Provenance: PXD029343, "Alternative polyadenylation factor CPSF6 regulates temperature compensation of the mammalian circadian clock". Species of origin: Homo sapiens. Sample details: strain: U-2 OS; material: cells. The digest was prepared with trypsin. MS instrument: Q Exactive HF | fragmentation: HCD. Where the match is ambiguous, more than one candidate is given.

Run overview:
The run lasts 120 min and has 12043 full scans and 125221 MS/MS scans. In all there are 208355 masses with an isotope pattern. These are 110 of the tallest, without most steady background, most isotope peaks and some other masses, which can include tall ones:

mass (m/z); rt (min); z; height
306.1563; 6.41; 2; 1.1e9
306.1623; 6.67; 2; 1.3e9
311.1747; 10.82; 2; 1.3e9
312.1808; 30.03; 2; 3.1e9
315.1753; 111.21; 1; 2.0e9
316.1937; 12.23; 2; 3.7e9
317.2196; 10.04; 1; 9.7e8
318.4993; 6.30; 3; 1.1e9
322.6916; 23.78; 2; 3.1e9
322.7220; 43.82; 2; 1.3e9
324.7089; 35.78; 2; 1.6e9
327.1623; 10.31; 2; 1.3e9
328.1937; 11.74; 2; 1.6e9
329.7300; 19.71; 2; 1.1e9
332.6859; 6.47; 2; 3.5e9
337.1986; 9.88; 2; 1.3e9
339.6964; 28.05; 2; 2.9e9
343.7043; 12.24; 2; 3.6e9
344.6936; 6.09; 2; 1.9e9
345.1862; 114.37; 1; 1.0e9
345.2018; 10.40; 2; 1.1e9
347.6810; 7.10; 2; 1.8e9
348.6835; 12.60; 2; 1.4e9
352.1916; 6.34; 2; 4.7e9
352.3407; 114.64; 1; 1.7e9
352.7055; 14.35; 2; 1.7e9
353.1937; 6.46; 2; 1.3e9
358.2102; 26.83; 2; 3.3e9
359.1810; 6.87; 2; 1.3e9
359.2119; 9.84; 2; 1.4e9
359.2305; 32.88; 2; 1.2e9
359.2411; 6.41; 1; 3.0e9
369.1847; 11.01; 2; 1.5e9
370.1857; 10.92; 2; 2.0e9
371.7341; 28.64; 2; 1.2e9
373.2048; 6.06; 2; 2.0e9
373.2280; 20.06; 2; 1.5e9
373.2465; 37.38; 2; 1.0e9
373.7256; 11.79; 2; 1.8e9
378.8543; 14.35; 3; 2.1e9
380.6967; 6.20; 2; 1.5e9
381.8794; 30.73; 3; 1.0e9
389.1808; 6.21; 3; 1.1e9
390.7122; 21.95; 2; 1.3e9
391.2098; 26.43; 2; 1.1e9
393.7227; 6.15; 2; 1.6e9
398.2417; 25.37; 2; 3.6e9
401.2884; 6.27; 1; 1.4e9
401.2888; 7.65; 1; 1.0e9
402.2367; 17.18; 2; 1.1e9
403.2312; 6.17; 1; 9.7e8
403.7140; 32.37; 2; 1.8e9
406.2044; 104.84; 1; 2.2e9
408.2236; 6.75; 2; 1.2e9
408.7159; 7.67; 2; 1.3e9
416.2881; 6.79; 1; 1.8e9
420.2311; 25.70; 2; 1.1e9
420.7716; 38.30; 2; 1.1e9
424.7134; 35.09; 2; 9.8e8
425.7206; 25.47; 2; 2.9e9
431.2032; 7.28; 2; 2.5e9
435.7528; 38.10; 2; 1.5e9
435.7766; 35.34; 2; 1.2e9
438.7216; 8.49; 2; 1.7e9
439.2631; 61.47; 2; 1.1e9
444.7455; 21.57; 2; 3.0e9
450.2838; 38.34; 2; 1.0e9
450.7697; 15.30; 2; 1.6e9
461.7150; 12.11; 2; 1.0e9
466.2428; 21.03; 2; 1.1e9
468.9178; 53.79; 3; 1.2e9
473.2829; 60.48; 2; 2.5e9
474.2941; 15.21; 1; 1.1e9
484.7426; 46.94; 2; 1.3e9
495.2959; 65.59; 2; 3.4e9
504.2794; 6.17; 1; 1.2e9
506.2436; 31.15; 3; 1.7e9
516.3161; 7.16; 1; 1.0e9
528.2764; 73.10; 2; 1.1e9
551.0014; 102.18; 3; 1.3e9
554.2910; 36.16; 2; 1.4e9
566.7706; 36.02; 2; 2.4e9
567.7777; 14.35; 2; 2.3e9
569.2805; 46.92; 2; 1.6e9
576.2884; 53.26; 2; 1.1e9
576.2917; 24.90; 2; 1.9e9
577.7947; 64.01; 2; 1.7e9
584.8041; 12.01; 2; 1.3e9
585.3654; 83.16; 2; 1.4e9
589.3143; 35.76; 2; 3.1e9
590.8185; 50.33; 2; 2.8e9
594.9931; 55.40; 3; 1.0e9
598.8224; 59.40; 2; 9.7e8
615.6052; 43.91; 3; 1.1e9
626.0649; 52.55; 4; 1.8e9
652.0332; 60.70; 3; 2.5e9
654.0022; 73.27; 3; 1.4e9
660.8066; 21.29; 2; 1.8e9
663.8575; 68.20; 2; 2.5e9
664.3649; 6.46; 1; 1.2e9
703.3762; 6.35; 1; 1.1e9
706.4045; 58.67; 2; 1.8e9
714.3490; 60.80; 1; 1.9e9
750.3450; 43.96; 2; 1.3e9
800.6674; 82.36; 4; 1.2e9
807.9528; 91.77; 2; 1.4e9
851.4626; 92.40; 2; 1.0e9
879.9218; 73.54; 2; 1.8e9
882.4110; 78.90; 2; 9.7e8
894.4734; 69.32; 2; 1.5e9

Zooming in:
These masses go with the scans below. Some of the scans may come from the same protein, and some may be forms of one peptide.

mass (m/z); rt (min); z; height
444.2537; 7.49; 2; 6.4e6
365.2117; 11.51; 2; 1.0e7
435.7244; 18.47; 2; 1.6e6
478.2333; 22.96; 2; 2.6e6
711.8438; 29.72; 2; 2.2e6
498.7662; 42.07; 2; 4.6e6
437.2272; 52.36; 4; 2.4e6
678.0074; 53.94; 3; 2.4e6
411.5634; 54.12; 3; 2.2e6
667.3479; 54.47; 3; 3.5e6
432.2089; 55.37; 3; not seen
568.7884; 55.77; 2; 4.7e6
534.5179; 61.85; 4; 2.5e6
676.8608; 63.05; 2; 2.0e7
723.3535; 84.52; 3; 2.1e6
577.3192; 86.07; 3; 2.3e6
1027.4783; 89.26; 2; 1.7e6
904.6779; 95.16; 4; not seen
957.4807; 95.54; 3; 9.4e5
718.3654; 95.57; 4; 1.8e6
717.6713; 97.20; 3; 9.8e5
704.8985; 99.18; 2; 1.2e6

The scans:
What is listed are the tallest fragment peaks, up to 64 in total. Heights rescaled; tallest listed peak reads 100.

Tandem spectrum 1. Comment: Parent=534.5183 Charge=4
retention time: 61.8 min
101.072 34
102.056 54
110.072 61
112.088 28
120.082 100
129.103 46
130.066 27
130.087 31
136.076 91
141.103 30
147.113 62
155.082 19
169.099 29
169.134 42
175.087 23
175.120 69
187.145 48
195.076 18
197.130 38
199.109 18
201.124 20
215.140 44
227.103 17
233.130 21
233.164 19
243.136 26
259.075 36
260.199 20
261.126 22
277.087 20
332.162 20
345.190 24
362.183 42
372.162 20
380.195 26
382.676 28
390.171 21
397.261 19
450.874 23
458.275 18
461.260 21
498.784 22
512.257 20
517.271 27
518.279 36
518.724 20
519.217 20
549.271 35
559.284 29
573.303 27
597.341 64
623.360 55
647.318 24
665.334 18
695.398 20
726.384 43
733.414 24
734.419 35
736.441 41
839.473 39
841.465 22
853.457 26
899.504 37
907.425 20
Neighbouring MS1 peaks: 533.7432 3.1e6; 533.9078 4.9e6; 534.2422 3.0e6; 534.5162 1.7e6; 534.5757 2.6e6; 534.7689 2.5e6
Peak assignments: {"y1+": 147.113, "y2+": 260.199, "y3+": 397.261, "y5+": 597.341, "y6+": 726.384, "y7+": 839.473, "b2+": 243.136, "b3+": 380.195, "b6+": 665.334, "b8+": 907.425, "y1-H2O+": 129.103, "y1-NH3+": 130.087, "y9-H2O++": 549.271, "b3-H2O+": 362.183, "b4-H2O+": 461.260, "b5-H2O+": 518.279, "b6-H2O+": 647.318, "a1+": 102.056, "a2+": 215.140, "internal IEM(ox)-H2O": 372.162, "internal IEM(ox)": 390.171, "internal EM(ox)LE": 519.217, "Q immonium": 101.072, "H immonium": 110.072}
Peptide: ELHVGENQIEM(ox)LEAEHLK (secure, 99%)
From: Leucine-rich repeat-containing protein 40 (LRRC40, Q9H9A6)
Apparently also in the isolation window: APYIAYLTR (2+), giving b2+ 169.099, y1+ 175.120, b3+ 332.162, y5+ 623.360, y6+ 736.441, y7+ 899.504

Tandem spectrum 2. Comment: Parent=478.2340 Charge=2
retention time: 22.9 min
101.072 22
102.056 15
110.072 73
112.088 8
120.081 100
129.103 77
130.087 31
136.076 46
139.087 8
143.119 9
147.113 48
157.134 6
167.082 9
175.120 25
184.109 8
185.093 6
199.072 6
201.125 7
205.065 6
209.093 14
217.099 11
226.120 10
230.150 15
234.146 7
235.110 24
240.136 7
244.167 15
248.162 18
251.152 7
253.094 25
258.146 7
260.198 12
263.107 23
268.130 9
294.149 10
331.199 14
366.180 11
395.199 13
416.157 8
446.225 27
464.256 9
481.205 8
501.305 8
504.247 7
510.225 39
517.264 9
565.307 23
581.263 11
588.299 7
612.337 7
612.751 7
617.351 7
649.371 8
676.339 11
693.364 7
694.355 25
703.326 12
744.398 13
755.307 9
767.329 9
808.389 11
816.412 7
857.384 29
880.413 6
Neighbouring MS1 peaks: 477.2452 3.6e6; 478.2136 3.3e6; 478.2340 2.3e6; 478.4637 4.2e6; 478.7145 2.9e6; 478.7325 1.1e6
Peak assignments: {"y1+": 147.113, "y2+": 294.149, "y4+": 464.256, "y5+": 565.307, "y6+": 693.364, "y7+": 808.389, "b2+": 263.107, "y1-H2O+": 129.103, "y1-NH3+": 130.087, "y2-CH4SO+": 230.150, "y5-CH4SO+": 501.305, "y6-NH3+": 676.339, "y7-CH4SO+": 744.398, "a2+": 235.110, "Q immonium": 101.072, "F immonium": 120.081}
Peptide: FDQTGLM(ox)K (secure, 99%)
From: Alpha-mannosidase 2 (MAN2A1, Q16706)
Apparently also in the isolation window: NKEDQYDHLDAADM(ox)TK (4+), giving y2+ 248.162, y3+ 395.199, y4+ 510.225, y5+ 581.263, y7+ 767.329, y8+ 880.413

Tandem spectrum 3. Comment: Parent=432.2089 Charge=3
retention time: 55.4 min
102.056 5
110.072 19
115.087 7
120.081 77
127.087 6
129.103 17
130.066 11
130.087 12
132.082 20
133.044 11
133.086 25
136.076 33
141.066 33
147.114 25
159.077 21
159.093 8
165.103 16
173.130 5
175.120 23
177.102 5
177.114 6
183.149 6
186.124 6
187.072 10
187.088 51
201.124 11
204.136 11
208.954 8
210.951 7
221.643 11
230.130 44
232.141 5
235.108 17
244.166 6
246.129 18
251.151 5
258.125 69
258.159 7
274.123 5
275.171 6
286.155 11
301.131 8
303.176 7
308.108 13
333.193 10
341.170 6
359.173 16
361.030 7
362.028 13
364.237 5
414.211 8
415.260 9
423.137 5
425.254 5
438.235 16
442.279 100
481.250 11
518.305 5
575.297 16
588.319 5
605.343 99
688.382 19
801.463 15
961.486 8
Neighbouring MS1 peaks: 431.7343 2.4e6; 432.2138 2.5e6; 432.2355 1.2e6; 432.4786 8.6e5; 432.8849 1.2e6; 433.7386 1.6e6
Peak assignments: {"y1+": 175.120, "y3++": 165.103, "y4+": 442.279, "y4++": 221.643, "y5+": 605.343, "y5++": 303.176, "b2+": 201.124, "y4-NH3+": 425.254, "y5-NH3+": 588.319, "a2+": 173.130, "E immonium": 102.056, "Y immonium": 136.076}
Peptide: ISMENDYLGPR (probable, 95%)
From: Junction-mediating and -regulatory protein (JMY, Q8N9B5)

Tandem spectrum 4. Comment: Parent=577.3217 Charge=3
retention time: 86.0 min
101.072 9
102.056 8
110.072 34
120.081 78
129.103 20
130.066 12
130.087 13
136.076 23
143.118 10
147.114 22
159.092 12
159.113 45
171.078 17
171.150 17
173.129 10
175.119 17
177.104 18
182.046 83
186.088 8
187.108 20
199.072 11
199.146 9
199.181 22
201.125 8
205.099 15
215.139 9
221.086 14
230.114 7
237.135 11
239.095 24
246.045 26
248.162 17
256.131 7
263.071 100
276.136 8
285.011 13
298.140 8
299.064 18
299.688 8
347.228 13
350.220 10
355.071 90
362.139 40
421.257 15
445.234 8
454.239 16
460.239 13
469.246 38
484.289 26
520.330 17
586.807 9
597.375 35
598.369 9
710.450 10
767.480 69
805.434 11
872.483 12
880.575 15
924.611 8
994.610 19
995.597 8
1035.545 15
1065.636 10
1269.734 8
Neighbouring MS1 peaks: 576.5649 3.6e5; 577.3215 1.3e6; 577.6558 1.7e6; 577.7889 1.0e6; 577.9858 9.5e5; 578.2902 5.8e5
Peak assignments: {"y1+": 147.114, "y2+": 248.162, "y3+": 347.228, "y4+": 484.289, "y5+": 597.375, "y6+": 710.450, "y7+": 767.480, "y8+": 880.575, "y9+": 994.610, "y10+": 1065.636, "y12+": 1269.734, "b2+": 263.071, "b3+": 362.139, "y1-H2O+": 129.103, "y1-NH3+": 130.087, "b2-CH4SO+": 199.072, "b3-CH4SO+": 298.140, "internal GFA": 276.136, "internal LHV": 350.220, "internal GILH": 421.257, "H immonium": 110.072, "F immonium": 120.081}
Peptide: DM(ox)VVGFANLGILHVTK (secure, 99%)
From: Nuclear factor NF-kappa-B p105 subunit (NFKB1, P19838)

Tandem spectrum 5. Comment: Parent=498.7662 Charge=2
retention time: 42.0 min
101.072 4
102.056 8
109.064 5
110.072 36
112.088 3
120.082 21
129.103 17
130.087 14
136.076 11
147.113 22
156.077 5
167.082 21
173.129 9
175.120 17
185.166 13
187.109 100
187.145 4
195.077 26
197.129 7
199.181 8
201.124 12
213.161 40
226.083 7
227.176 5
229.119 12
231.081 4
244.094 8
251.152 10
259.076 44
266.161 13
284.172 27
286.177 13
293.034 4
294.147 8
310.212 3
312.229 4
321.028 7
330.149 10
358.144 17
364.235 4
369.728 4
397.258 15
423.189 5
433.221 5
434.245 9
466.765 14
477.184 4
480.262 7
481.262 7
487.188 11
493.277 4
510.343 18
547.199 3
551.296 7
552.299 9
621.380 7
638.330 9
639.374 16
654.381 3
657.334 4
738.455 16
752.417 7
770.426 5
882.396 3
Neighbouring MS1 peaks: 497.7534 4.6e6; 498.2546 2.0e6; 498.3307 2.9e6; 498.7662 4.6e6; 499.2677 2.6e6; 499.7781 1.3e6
Peak assignments: {"y1+": 147.113, "y2+": 284.172, "y3+": 397.258, "y4+": 510.343, "y6+": 738.455, "y6++": 369.728, "b2+": 259.076, "b3+": 358.144, "b4+": 487.188, "y1-H2O+": 129.103, "y1-NH3+": 130.087, "y2-H2O+": 266.161, "y5-H2O+": 621.380, "y7-H2O++": 434.245, "b2-CH4SO+": 195.077, "b3-CH4SO+": 294.147, "b4-CH4SO+": 423.189, "a2+": 231.081, "a3+": 330.149, "parent-CH4SO++": 466.765, "internal ILH": 364.235, "internal EILH": 493.277, "Q immonium": 101.072, "E immonium": 102.056, "H immonium": 110.072}
Peptide: (pyro)-QM(ox)VEILHK (secure, 99%)
From: Glutaredoxin-3 (GLRX3, O76003)

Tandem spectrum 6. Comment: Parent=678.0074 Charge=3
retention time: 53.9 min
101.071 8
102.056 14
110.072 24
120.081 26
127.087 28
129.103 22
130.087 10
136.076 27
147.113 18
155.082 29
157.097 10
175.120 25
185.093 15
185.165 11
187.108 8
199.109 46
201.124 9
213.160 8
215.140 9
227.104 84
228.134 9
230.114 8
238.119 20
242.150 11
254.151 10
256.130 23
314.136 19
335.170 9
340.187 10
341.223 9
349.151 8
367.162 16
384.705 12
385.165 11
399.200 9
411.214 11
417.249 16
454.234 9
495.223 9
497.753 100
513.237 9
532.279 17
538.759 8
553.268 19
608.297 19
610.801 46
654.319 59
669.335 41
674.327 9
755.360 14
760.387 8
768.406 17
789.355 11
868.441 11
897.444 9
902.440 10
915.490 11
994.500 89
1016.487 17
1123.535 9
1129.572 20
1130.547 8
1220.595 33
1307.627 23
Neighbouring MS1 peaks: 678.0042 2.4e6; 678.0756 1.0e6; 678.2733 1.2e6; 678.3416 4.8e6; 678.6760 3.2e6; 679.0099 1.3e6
Peak assignments: {"y1+": 175.120, "y3+": 417.249, "y4+": 532.279, "y5+": 669.335, "y5++": 335.170, "y6+": 768.406, "y6++": 384.705, "y7+": 897.444, "y8+": 994.500, "y8++": 497.753, "y9+": 1123.535, "y10+": 1220.595, "y10++": 610.801, "y11+": 1307.627, "y11++": 654.319, "y13++": 760.387, "b2+": 155.082, "b3+": 256.130, "b5+": 513.237, "y9-H2O++": 553.268, "b3-H2O+": 238.119, "b4-H2O+": 367.162, "b5-H2O+": 495.223, "a2+": 127.087, "a3+": 228.134, "internal SP-CO": 157.097, "internal SP": 185.093, "internal LV-CO": 185.165, "internal VS": 187.108, "internal PT": 199.109, "internal LV": 213.160, "internal PE": 227.104, "internal QL": 242.150, "internal SPE": 314.136, "Q immonium": 101.071, "E immonium": 102.056, "H immonium": 110.072}
Peptide: GPTEQLVSPEPEVHDIER (secure, 99%)
From: Protein phosphatase 1A (PPM1A, P35813)

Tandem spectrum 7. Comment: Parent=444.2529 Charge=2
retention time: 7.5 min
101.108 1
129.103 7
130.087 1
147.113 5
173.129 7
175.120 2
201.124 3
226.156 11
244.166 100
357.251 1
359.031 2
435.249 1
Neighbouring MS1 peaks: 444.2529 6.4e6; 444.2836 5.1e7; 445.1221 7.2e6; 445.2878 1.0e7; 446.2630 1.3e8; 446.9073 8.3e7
Peak assignments: {"y1+": 147.113, "y2+": 244.166, "y3+": 357.251, "b2+": 201.124, "y1-H2O+": 129.103, "y1-NH3+": 130.087, "y2-H2O+": 226.156, "a2+": 173.129, "parent-H2O++": 435.249, "K immonium": 101.108}
Peptide: LSWSGIPK (favoured, 75%)

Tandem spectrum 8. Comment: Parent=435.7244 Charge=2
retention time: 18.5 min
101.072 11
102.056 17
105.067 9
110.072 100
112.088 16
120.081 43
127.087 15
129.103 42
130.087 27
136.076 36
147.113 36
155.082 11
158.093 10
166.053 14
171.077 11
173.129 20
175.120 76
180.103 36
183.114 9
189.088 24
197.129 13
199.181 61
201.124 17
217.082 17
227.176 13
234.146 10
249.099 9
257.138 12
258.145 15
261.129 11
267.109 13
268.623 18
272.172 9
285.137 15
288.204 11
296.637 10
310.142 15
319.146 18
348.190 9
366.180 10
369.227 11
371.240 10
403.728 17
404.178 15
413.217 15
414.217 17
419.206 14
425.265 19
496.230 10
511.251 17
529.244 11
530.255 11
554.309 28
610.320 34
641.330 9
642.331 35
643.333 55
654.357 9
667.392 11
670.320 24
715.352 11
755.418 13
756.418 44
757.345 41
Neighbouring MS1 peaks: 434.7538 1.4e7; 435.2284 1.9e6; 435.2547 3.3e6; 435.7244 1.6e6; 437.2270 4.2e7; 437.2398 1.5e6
Peak assignments: {"y1+": 147.113, "y2+": 234.146, "y3+": 348.190, "y4+": 511.251, "y5+": 610.320, "y6+": 757.345, "b2+": 261.129, "y1-H2O+": 129.103, "y1-NH3+": 130.087, "b2-CH4SO+": 197.129, "parent-CH4SO++": 403.728, "Y immonium": 136.076}
Peptide: LM(ox)VYNSK (secure, 99%)
From: Golgi reassembly-stacking protein 1 (GORASP1, Q9BQQ3)

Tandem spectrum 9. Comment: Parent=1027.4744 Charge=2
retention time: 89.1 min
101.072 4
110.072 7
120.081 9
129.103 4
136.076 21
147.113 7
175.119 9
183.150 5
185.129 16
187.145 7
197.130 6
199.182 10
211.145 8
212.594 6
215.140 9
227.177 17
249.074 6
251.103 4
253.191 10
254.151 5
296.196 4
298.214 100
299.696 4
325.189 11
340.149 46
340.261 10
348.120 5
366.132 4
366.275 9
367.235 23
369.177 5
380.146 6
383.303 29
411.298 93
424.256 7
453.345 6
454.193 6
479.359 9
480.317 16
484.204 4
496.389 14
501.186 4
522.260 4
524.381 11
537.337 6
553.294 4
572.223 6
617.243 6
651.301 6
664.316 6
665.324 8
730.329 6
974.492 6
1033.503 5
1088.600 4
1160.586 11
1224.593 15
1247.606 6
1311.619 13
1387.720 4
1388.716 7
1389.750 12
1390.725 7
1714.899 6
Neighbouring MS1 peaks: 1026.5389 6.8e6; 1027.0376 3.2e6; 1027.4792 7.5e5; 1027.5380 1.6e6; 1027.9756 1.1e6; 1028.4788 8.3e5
Peak assignments: {"y1+": 147.113, "y4+": 522.260, "y5+": 651.301, "y10+": 1224.593, "y11+": 1311.619, "b2+": 215.140, "y1-H2O+": 129.103, "y10-CH4SO+": 1160.586, "b2-H2O+": 197.130, "a2+": 187.145, "F immonium": 120.081, "Y immonium": 136.076}
Peptide: LTYDSYSPDTFLEM(ox)DLK (probable, 90%)
From: Alpha-mannosidase 2 (MAN2A1, Q16706)

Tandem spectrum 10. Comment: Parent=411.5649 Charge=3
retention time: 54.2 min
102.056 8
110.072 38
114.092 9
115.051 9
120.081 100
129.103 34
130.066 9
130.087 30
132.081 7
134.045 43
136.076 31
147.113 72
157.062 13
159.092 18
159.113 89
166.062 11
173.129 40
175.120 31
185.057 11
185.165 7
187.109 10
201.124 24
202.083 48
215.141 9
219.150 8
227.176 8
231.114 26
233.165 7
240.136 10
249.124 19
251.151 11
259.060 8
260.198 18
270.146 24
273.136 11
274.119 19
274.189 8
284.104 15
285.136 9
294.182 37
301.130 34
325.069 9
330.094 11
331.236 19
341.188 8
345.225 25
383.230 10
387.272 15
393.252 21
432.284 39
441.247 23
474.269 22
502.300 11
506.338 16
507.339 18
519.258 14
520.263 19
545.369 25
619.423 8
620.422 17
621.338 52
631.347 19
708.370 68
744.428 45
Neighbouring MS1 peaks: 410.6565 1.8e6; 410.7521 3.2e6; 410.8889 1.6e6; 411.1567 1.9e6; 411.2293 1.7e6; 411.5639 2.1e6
Peak assignments: {"y1+": 147.113, "y1-H2O+": 129.103, "y1-NH3+": 130.087, "y2-NH3++": 130.066, "a2+": 233.165, "E immonium": 102.056, "H immonium": 110.072, "F immonium": 120.081}
Peptide: LFHSLM(ox)VLEK (uncertain, 60%)
From: Alpha-mannosidase 2 (MAN2A1, Q16706), if the peptide is right

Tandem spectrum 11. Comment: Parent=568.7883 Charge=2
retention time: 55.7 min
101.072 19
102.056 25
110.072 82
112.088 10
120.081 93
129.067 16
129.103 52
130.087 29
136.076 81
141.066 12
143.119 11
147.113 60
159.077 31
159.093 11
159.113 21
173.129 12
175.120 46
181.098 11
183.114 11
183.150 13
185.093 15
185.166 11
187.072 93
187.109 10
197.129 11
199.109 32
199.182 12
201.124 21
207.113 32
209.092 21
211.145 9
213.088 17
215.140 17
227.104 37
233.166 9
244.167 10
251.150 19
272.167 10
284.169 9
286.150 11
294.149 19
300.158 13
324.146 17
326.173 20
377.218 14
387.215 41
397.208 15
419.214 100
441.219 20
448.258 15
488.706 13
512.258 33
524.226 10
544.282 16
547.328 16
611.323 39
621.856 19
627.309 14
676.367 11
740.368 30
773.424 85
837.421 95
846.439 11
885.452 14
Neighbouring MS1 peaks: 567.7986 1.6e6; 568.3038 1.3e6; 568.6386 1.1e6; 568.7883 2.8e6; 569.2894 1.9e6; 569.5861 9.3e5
Peak assignments: {"y1+": 147.113, "y2+": 294.149, "y3+": 441.219, "y4+": 512.258, "y5+": 611.323, "y6+": 740.368, "y7+": 837.421, "y7++": 419.214, "b2+": 187.072, "b3+": 300.158, "b4+": 397.208, "y1-H2O+": 129.103, "y1-NH3+": 130.087, "y3-CH4SO+": 377.218, "y4-CH4SO+": 448.258, "y5-CH4SO+": 547.328, "y6-CH4SO+": 676.367, "y7-CH4SO+": 773.424, "y7-CH4SO++": 387.215, "a2+": 159.077, "internal PEV": 326.173, "internal PEVAF": 544.282, "E immonium": 102.056, "F immonium": 120.081}
Peptide: GEIPEVAFM(ox)K (secure, 99%)
From: Nuclear RNA export factor 1 (NXF1, Q9UBU9)

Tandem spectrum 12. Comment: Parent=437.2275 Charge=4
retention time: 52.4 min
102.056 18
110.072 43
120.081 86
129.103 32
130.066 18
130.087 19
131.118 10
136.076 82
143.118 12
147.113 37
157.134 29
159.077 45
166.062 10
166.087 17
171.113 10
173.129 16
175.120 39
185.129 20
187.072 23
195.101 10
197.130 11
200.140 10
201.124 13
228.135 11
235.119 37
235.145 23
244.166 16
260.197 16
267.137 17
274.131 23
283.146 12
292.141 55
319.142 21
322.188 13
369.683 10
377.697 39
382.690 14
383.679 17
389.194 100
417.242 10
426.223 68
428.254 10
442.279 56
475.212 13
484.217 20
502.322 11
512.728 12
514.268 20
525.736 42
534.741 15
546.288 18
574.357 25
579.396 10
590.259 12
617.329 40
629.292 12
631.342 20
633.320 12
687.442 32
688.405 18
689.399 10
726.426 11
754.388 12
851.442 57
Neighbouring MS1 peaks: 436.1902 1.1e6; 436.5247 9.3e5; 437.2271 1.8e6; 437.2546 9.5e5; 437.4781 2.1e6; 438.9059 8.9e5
Peak assignments: {"y1+": 175.120, "y3+": 417.242, "y4+": 546.288, "y5+": 617.329, "y6+": 754.388, "y6++": 377.697, "y7+": 851.442, "y7++": 426.223, "b2+": 235.119, "b3+": 292.141, "b4+": 389.194, "b4++": 195.101, "b6+": 633.320, "b3-H2O+": 274.131, "internal VP": 197.130, "E immonium": 102.056, "H immonium": 110.072, "F immonium": 120.081, "Y immonium": 136.076}
Peptide: HPGPPFYVPHAEIER (secure, 99%)
From: Thiopurine S-methyltransferase (TPMT, P51580)

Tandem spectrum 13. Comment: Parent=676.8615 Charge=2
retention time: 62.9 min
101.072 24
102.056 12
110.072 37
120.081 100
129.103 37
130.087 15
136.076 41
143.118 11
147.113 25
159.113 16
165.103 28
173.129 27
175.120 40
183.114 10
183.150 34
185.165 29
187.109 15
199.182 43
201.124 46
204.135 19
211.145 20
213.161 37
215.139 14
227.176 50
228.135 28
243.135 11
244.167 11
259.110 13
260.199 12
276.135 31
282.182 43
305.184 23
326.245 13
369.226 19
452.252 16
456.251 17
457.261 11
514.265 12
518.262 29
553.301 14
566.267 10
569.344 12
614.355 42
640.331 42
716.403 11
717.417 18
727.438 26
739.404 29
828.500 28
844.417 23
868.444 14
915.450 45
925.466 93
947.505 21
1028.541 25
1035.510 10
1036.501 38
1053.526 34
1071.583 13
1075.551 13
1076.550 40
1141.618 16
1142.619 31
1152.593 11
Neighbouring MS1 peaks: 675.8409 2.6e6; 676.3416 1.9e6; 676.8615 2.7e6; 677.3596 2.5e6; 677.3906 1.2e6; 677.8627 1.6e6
Peak assignments: {"y1+": 147.113, "y2+": 204.135, "y3+": 305.184, "y4+": 452.252, "y5+": 553.301, "y6+": 640.331, "y7+": 739.404, "y8+": 868.444, "y9+": 925.466, "y10+": 1053.526, "y11+": 1152.593, "b2+": 201.124, "y1-H2O+": 129.103, "y1-NH3+": 130.087, "y2-NH3+": 187.109, "y10-H2O+": 1035.510, "y10-NH3+": 1036.501, "y10-H2O++": 518.262, "b2-H2O+": 183.114, "b3-H2O+": 282.182, "a2+": 173.129, "Q immonium": 101.072, "E immonium": 102.056, "F immonium": 120.081}
Peptide: LSVQGEVSTFTGK (secure, 99%)
From: Malectin (MLEC, Q14165)

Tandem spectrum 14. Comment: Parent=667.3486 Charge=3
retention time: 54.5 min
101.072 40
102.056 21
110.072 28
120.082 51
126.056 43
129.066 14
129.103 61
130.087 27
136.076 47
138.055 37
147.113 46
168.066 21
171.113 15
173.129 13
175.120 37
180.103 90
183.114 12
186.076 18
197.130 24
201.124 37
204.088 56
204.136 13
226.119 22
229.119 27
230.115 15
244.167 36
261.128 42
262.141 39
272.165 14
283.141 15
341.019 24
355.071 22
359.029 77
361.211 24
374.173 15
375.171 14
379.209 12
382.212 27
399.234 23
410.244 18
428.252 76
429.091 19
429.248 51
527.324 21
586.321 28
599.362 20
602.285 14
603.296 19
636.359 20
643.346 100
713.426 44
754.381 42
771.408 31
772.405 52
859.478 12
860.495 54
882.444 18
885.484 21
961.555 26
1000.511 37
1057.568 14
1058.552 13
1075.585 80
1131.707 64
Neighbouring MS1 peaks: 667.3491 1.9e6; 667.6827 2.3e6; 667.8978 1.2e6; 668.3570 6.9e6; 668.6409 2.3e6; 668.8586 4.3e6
Peak assignments: {"y1+": 147.113, "y2+": 262.141, "y3+": 361.211, "y5+": 586.321, "y7+": 771.408, "b4+": 399.234, "b6+": 643.346, "b7+": 772.405, "b8+": 885.484, "b9+": 1000.511, "y1-H2O+": 129.103, "y1-NH3+": 130.087, "y8-NH3+": 882.444, "b4-NH3+": 382.212, "b7-H2O+": 754.381, "internal QGP": 283.141, "internal PFE": 374.173, "internal PFELD": 602.285, "Q immonium": 101.072, "E immonium": 102.056, "F immonium": 120.082}
Peptide: KVGNPFELDTQQGPQVDK (secure, 99%)
From: Aldehyde dehydrogenase X, mitochondrial (ALDH1B1, P30837)

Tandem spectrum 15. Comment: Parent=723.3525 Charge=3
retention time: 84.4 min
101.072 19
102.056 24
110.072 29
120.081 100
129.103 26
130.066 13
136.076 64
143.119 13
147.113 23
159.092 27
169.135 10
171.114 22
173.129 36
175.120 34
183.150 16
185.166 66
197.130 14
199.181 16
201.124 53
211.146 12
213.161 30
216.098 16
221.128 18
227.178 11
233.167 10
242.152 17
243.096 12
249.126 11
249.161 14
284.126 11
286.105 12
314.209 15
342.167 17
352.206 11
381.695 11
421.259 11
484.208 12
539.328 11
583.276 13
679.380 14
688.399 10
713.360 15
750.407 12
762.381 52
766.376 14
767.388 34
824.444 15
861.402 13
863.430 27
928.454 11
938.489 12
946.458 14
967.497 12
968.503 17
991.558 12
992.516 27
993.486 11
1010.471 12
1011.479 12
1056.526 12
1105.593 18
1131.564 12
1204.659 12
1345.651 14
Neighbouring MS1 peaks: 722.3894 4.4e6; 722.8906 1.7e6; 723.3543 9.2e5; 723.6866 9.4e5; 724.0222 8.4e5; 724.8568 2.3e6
Peak assignments: {"y1+": 175.120, "y3+": 421.259, "y6+": 762.381, "y6++": 381.695, "y7+": 863.430, "y8+": 1010.471, "b2+": 213.161, "y15-H2O++": 861.402, "b10-H2O+": 993.486, "a2+": 185.166, "internal EPG": 284.126, "internal PGEAE": 484.208, "internal PGEAEV": 583.276, "E immonium": 102.056, "F immonium": 120.081, "y8+ isotope": 1011.479}
Peptide: VISEPGEAEVFM(ox)TPEDFVR (probable, 90%)
From: Calcium uptake protein 1, mitochondrial (MICU1, Q9BPX6)

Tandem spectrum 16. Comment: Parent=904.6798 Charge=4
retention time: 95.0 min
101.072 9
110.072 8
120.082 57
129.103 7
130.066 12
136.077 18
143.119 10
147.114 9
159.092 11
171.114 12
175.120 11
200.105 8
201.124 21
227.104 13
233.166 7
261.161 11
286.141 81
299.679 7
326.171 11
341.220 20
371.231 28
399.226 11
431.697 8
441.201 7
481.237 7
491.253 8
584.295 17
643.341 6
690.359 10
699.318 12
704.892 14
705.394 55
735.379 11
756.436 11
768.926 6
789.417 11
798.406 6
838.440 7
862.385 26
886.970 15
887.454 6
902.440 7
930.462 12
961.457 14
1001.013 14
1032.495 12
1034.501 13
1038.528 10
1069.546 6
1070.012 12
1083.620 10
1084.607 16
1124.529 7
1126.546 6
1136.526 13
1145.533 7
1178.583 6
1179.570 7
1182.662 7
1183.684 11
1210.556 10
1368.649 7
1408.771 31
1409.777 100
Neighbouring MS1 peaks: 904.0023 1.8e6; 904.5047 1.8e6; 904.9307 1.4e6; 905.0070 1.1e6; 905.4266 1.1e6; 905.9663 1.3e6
Peak assignments: {"y1+": 175.120, "y6+": 584.295, "y7+": 699.318, "y8+": 862.385, "y8++": 431.697, "y9+": 961.457, "y9++": 481.237, "y10+": 1032.495, "y11+": 1179.570, "y20++": 1124.529, "b13+": 1368.649, "b21++": 1145.533, "b4-CH4SO+": 441.201, "b21-H2O++": 1136.526, "a2+": 201.124, "internal TAVV": 371.231, "H immonium": 110.072, "F immonium": 120.082, "Y immonium": 136.077, "W immonium": 159.092}
Peptide: VEM(ox)EDAHTAVVGIPHGLEDWSFFAVYDGHAGSR (probable, 90%)
From: Protein phosphatase 1B (PPM1B, O75688)
Apparently also in the isolation window: GLDIPEVDLVIQSSPPK (2+), giving y1+ 147.114, b2+ 171.114, b3+ 286.141, y3+ 341.220, b4+ 399.226, y7+ 756.436, y10+ 1083.620, y13+ 1408.771

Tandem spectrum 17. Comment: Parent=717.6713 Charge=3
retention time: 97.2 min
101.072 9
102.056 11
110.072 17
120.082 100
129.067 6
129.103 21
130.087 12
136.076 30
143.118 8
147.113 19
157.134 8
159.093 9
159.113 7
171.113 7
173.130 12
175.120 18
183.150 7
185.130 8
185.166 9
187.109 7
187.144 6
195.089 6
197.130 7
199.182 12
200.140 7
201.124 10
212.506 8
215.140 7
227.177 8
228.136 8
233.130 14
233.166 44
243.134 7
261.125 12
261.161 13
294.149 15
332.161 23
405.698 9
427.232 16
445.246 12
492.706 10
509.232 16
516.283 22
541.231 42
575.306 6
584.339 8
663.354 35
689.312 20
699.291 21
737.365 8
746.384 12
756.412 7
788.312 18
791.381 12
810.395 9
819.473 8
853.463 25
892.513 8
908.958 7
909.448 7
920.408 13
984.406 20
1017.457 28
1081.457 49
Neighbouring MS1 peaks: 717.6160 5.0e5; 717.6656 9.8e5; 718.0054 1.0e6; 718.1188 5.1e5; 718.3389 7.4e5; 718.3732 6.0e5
Peak assignments: {"y1+": 147.113, "y2+": 294.149, "y8+": 984.406, "y8++": 492.706, "y9+": 1081.457, "y9++": 541.231, "b2+": 261.161, "y1-H2O+": 129.103, "y1-NH3+": 130.087, "y8-CH4SO+": 920.408, "y9-CH4SO+": 1017.457, "y9-CH4SO++": 509.232, "a2+": 233.166, "internal PYA": 332.161, "internal PYAL": 445.246, "internal PYALA": 516.283, "internal PYALAF": 663.354, "E immonium": 102.056, "F immonium": 120.082, "Y immonium": 136.076}
Peptide: LFPYALAFM(ox)PPGYEEDM(ox)K (probable, 90%)
From: N-alpha-acetyltransferase 15, NatA auxiliary subunit (NAA15, Q9BXJ9)

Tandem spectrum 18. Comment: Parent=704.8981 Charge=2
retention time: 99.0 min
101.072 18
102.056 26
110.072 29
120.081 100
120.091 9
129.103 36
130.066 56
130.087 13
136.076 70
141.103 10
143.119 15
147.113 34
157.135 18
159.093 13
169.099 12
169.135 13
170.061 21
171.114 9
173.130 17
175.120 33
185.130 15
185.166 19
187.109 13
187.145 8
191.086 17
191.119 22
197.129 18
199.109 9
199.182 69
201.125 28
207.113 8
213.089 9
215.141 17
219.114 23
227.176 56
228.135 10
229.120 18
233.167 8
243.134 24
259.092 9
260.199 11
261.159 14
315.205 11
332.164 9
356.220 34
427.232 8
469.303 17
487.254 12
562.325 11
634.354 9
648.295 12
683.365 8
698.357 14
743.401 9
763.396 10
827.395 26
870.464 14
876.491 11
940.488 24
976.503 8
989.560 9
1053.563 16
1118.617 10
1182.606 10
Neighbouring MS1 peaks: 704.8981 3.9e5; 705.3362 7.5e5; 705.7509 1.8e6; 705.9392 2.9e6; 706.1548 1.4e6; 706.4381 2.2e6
Peak assignments: {"y1+": 147.113, "y6+": 698.357, "y7+": 827.395, "y8+": 940.488, "y9+": 1053.563, "y10+": 1182.606, "b2+": 227.176, "b3+": 356.220, "b4+": 469.303, "y1-H2O+": 129.103, "y1-NH3+": 130.087, "y6-CH4SO+": 634.354, "y7-CH4SO+": 763.396, "y8-CH4SO+": 876.491, "y10-CH4SO+": 1118.617, "a2+": 199.182, "E immonium": 102.056, "F immonium": 120.081}
Peptide: LLELIEGFM(ox)LSK (secure, 99%)
From: Probable bifunctional dTTP/UTP pyrophosphatase/methyltransferase protein (ASMTL, O95671)

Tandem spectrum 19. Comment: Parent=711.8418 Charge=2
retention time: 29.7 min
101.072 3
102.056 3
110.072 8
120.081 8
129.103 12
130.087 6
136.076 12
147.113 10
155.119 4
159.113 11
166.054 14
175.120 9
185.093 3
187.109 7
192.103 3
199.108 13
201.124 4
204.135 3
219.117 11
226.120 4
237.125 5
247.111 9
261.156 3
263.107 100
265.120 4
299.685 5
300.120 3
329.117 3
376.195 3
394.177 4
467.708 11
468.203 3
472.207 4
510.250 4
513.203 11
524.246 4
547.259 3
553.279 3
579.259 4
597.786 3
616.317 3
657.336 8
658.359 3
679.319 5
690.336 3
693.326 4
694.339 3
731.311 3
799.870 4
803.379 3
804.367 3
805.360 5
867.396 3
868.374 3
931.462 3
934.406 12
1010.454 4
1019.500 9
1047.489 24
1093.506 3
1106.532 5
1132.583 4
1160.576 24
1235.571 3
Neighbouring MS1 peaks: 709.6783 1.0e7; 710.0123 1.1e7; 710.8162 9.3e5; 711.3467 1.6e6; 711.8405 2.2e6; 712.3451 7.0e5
Peak assignments: {"y1+": 166.054, "y2+": 263.107, "y3+": 376.195, "b6+": 553.279, "b7+": 690.336, "b8+": 805.360, "b9+": 934.406, "b9++": 467.708, "b10+": 1047.489, "b10++": 524.246, "b11+": 1160.576, "y2-CH4SO+": 199.108, "b8-H2O++": 394.177, "a2+": 129.103, "a10+": 1019.500, "a11+": 1132.583, "E immonium": 102.056, "H immonium": 110.072}
Peptide: VGHSTAHDEIIPM(ox) (secure, 98%)
From: Malectin (MLEC, Q14165)

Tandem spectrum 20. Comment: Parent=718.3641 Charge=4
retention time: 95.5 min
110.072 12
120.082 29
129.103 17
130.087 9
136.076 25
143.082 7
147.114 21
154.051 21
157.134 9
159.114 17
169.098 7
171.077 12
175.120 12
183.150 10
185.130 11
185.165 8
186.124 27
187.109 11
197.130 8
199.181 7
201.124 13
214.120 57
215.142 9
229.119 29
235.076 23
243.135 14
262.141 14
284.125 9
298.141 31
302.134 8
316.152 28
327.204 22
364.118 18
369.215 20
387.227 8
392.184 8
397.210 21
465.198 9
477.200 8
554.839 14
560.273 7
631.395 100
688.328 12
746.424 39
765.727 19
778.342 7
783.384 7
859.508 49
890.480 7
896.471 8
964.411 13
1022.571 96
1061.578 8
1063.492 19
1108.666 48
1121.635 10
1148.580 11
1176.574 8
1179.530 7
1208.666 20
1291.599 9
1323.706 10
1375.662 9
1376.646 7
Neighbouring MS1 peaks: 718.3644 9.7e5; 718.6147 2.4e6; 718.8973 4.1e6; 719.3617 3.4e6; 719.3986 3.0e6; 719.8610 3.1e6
Peak assignments: {"y1+": 147.114, "y9+": 1179.530, "y11+": 1375.662, "y11++": 688.328, "b2+": 235.076, "b3+": 364.118, "b4+": 477.200, "b21+++": 765.727, "y1-H2O+": 129.103, "y1-NH3+": 130.087, "b2-CH4SO+": 171.077, "H immonium": 110.072, "F immonium": 120.082}
Peptide: SM(ox)EIVPIGTTHVTLPVFGDHFEWNK (probable, 90%)
From: Oxysterol-binding protein-related protein 3 (OSBPL3, Q9H4L5)

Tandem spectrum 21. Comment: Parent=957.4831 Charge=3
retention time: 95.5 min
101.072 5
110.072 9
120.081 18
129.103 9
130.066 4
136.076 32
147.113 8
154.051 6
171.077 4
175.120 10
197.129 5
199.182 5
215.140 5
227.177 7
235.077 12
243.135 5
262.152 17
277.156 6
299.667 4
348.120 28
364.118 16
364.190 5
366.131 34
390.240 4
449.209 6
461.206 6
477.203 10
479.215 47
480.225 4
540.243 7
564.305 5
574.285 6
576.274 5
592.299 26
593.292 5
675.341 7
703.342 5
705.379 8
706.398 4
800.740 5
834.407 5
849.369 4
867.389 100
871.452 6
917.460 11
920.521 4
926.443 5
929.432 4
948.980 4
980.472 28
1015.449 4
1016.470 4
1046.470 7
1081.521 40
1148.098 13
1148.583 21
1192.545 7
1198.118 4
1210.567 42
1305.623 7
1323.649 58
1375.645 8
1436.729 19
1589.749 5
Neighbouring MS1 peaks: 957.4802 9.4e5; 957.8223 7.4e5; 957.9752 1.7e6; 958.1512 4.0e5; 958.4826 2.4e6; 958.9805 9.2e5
The same neutral mass as scan 20, in a different charge state and at about the same time. Recurring here: that scan's b2+, b3+, b4+, y1+ and y11+.
Peak assignments: {"y1+": 147.113, "y11+": 1375.645, "b2+": 235.077, "b3+": 364.118, "b4+": 477.203, "b5+": 576.274, "b21++": 1148.098, "b23++": 1305.623, "y1-H2O+": 129.103, "y7-H2O++": 479.215, "b2-CH4SO+": 171.077, "a4+": 449.209, "H immonium": 110.072, "F immonium": 120.081}
Peptide: SM(ox)EIVPIGTTHVTLPVFGDHFEWNK (probable, 90%)
From: Oxysterol-binding protein-related protein 3 (OSBPL3, Q9H4L5)
Apparently also in the isolation window: DSYLILETLPTEYDSR (2+), giving y1+ 175.120, y2+ 262.152, b3+ 366.131, y4+ 540.243, b5+ 592.299, y7+ 867.389, y8+ 980.472, y9+ 1081.521, y10+ 1210.567, y11+ 1323.649, y12+ 1436.729

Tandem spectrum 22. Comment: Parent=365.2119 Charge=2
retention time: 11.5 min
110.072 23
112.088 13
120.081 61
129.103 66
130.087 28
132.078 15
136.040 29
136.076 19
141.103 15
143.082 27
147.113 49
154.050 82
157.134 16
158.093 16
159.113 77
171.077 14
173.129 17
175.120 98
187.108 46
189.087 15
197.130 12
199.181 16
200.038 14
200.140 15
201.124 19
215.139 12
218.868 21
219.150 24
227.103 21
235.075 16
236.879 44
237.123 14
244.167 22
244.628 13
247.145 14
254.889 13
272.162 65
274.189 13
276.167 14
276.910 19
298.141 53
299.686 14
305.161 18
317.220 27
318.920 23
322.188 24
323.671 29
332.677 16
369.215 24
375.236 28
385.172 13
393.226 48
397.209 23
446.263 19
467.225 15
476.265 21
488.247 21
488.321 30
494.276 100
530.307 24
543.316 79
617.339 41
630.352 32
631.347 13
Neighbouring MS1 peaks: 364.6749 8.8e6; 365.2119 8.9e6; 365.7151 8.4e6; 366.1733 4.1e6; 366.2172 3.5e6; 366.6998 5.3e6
Peak assignments: {"y1+": 147.113, "y3+": 317.220, "y4+": 446.263, "y5+": 543.316, "y5++": 272.162, "y6+": 630.352, "b2+": 187.108, "y1-H2O+": 129.103, "y1-NH3+": 130.087, "a2+": 159.113, "internal PEA": 298.141, "internal SPEA": 385.172, "internal PEAV": 397.209}
Peptide: VSPEAVK (secure, 98%)
From: Protein phosphatase 1A (PPM1A, P35813)

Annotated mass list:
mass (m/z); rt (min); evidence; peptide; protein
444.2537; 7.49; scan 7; LSWSGIPK (uncertain); -
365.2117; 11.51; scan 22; VSPEAVK; PPM1A
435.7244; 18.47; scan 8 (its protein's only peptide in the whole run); LM(ox)VYNSK; GORASP1 (rests on one peptide)
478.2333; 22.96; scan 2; FDQTGLM(ox)K; MAN2A1
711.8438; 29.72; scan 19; VGHSTAHDEIIPM(ox); MLEC
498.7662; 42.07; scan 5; (pyro)-QM(ox)VEILHK; GLRX3
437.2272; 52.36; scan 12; HPGPPFYVPHAEIER; TPMT
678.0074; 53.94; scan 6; GPTEQLVSPEPEVHDIER; PPM1A
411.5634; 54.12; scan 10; LFHSLM(ox)VLEK (uncertain); MAN2A1, if the peptide is right
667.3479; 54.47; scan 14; KVGNPFELDTQQGPQVDK; ALDH1B1
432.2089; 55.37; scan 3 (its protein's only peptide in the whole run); ISMENDYLGPR; JMY (rests on one peptide)
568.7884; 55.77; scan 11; GEIPEVAFM(ox)K; NXF1
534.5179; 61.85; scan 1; ELHVGENQIEM(ox)LEAEHLK; LRRC40
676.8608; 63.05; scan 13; LSVQGEVSTFTGK; MLEC
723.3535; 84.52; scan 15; VISEPGEAEVFM(ox)TPEDFVR; MICU1
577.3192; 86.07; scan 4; DM(ox)VVGFANLGILHVTK; NFKB1
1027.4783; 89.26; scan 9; LTYDSYSPDTFLEM(ox)DLK; MAN2A1
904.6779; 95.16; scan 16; VEM(ox)EDAHTAVVGIPHGLEDWSFFAVYDGHAGSR; PPM1B
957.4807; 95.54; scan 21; SM(ox)EIVPIGTTHVTLPVFGDHFEWNK; OSBPL3
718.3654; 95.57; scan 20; SM(ox)EIVPIGTTHVTLPVFGDHFEWNK; OSBPL3
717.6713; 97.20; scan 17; LFPYALAFM(ox)PPGYEEDM(ox)K; NAA15
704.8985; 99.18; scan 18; LLELIEGFM(ox)LSK; ASMTL

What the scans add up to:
- Scans 2 and 9: 2 peptides of Alpha-mannosidase 2 (MAN2A1, Q16706). These scans cover residues 612-628 and 769-776 of its 1144 residues. Scan 10 may belong here too.
- Scans 6 and 22: 2 peptides of Protein phosphatase 1A (PPM1A, P35813). These scans cover residues 209-226 and 297-303 of its 382 residues.
- Scans 13 and 19: 2 peptides of Malectin (MLEC, Q14165). These scans cover residues 159-171 and 178-190 of its 292 residues.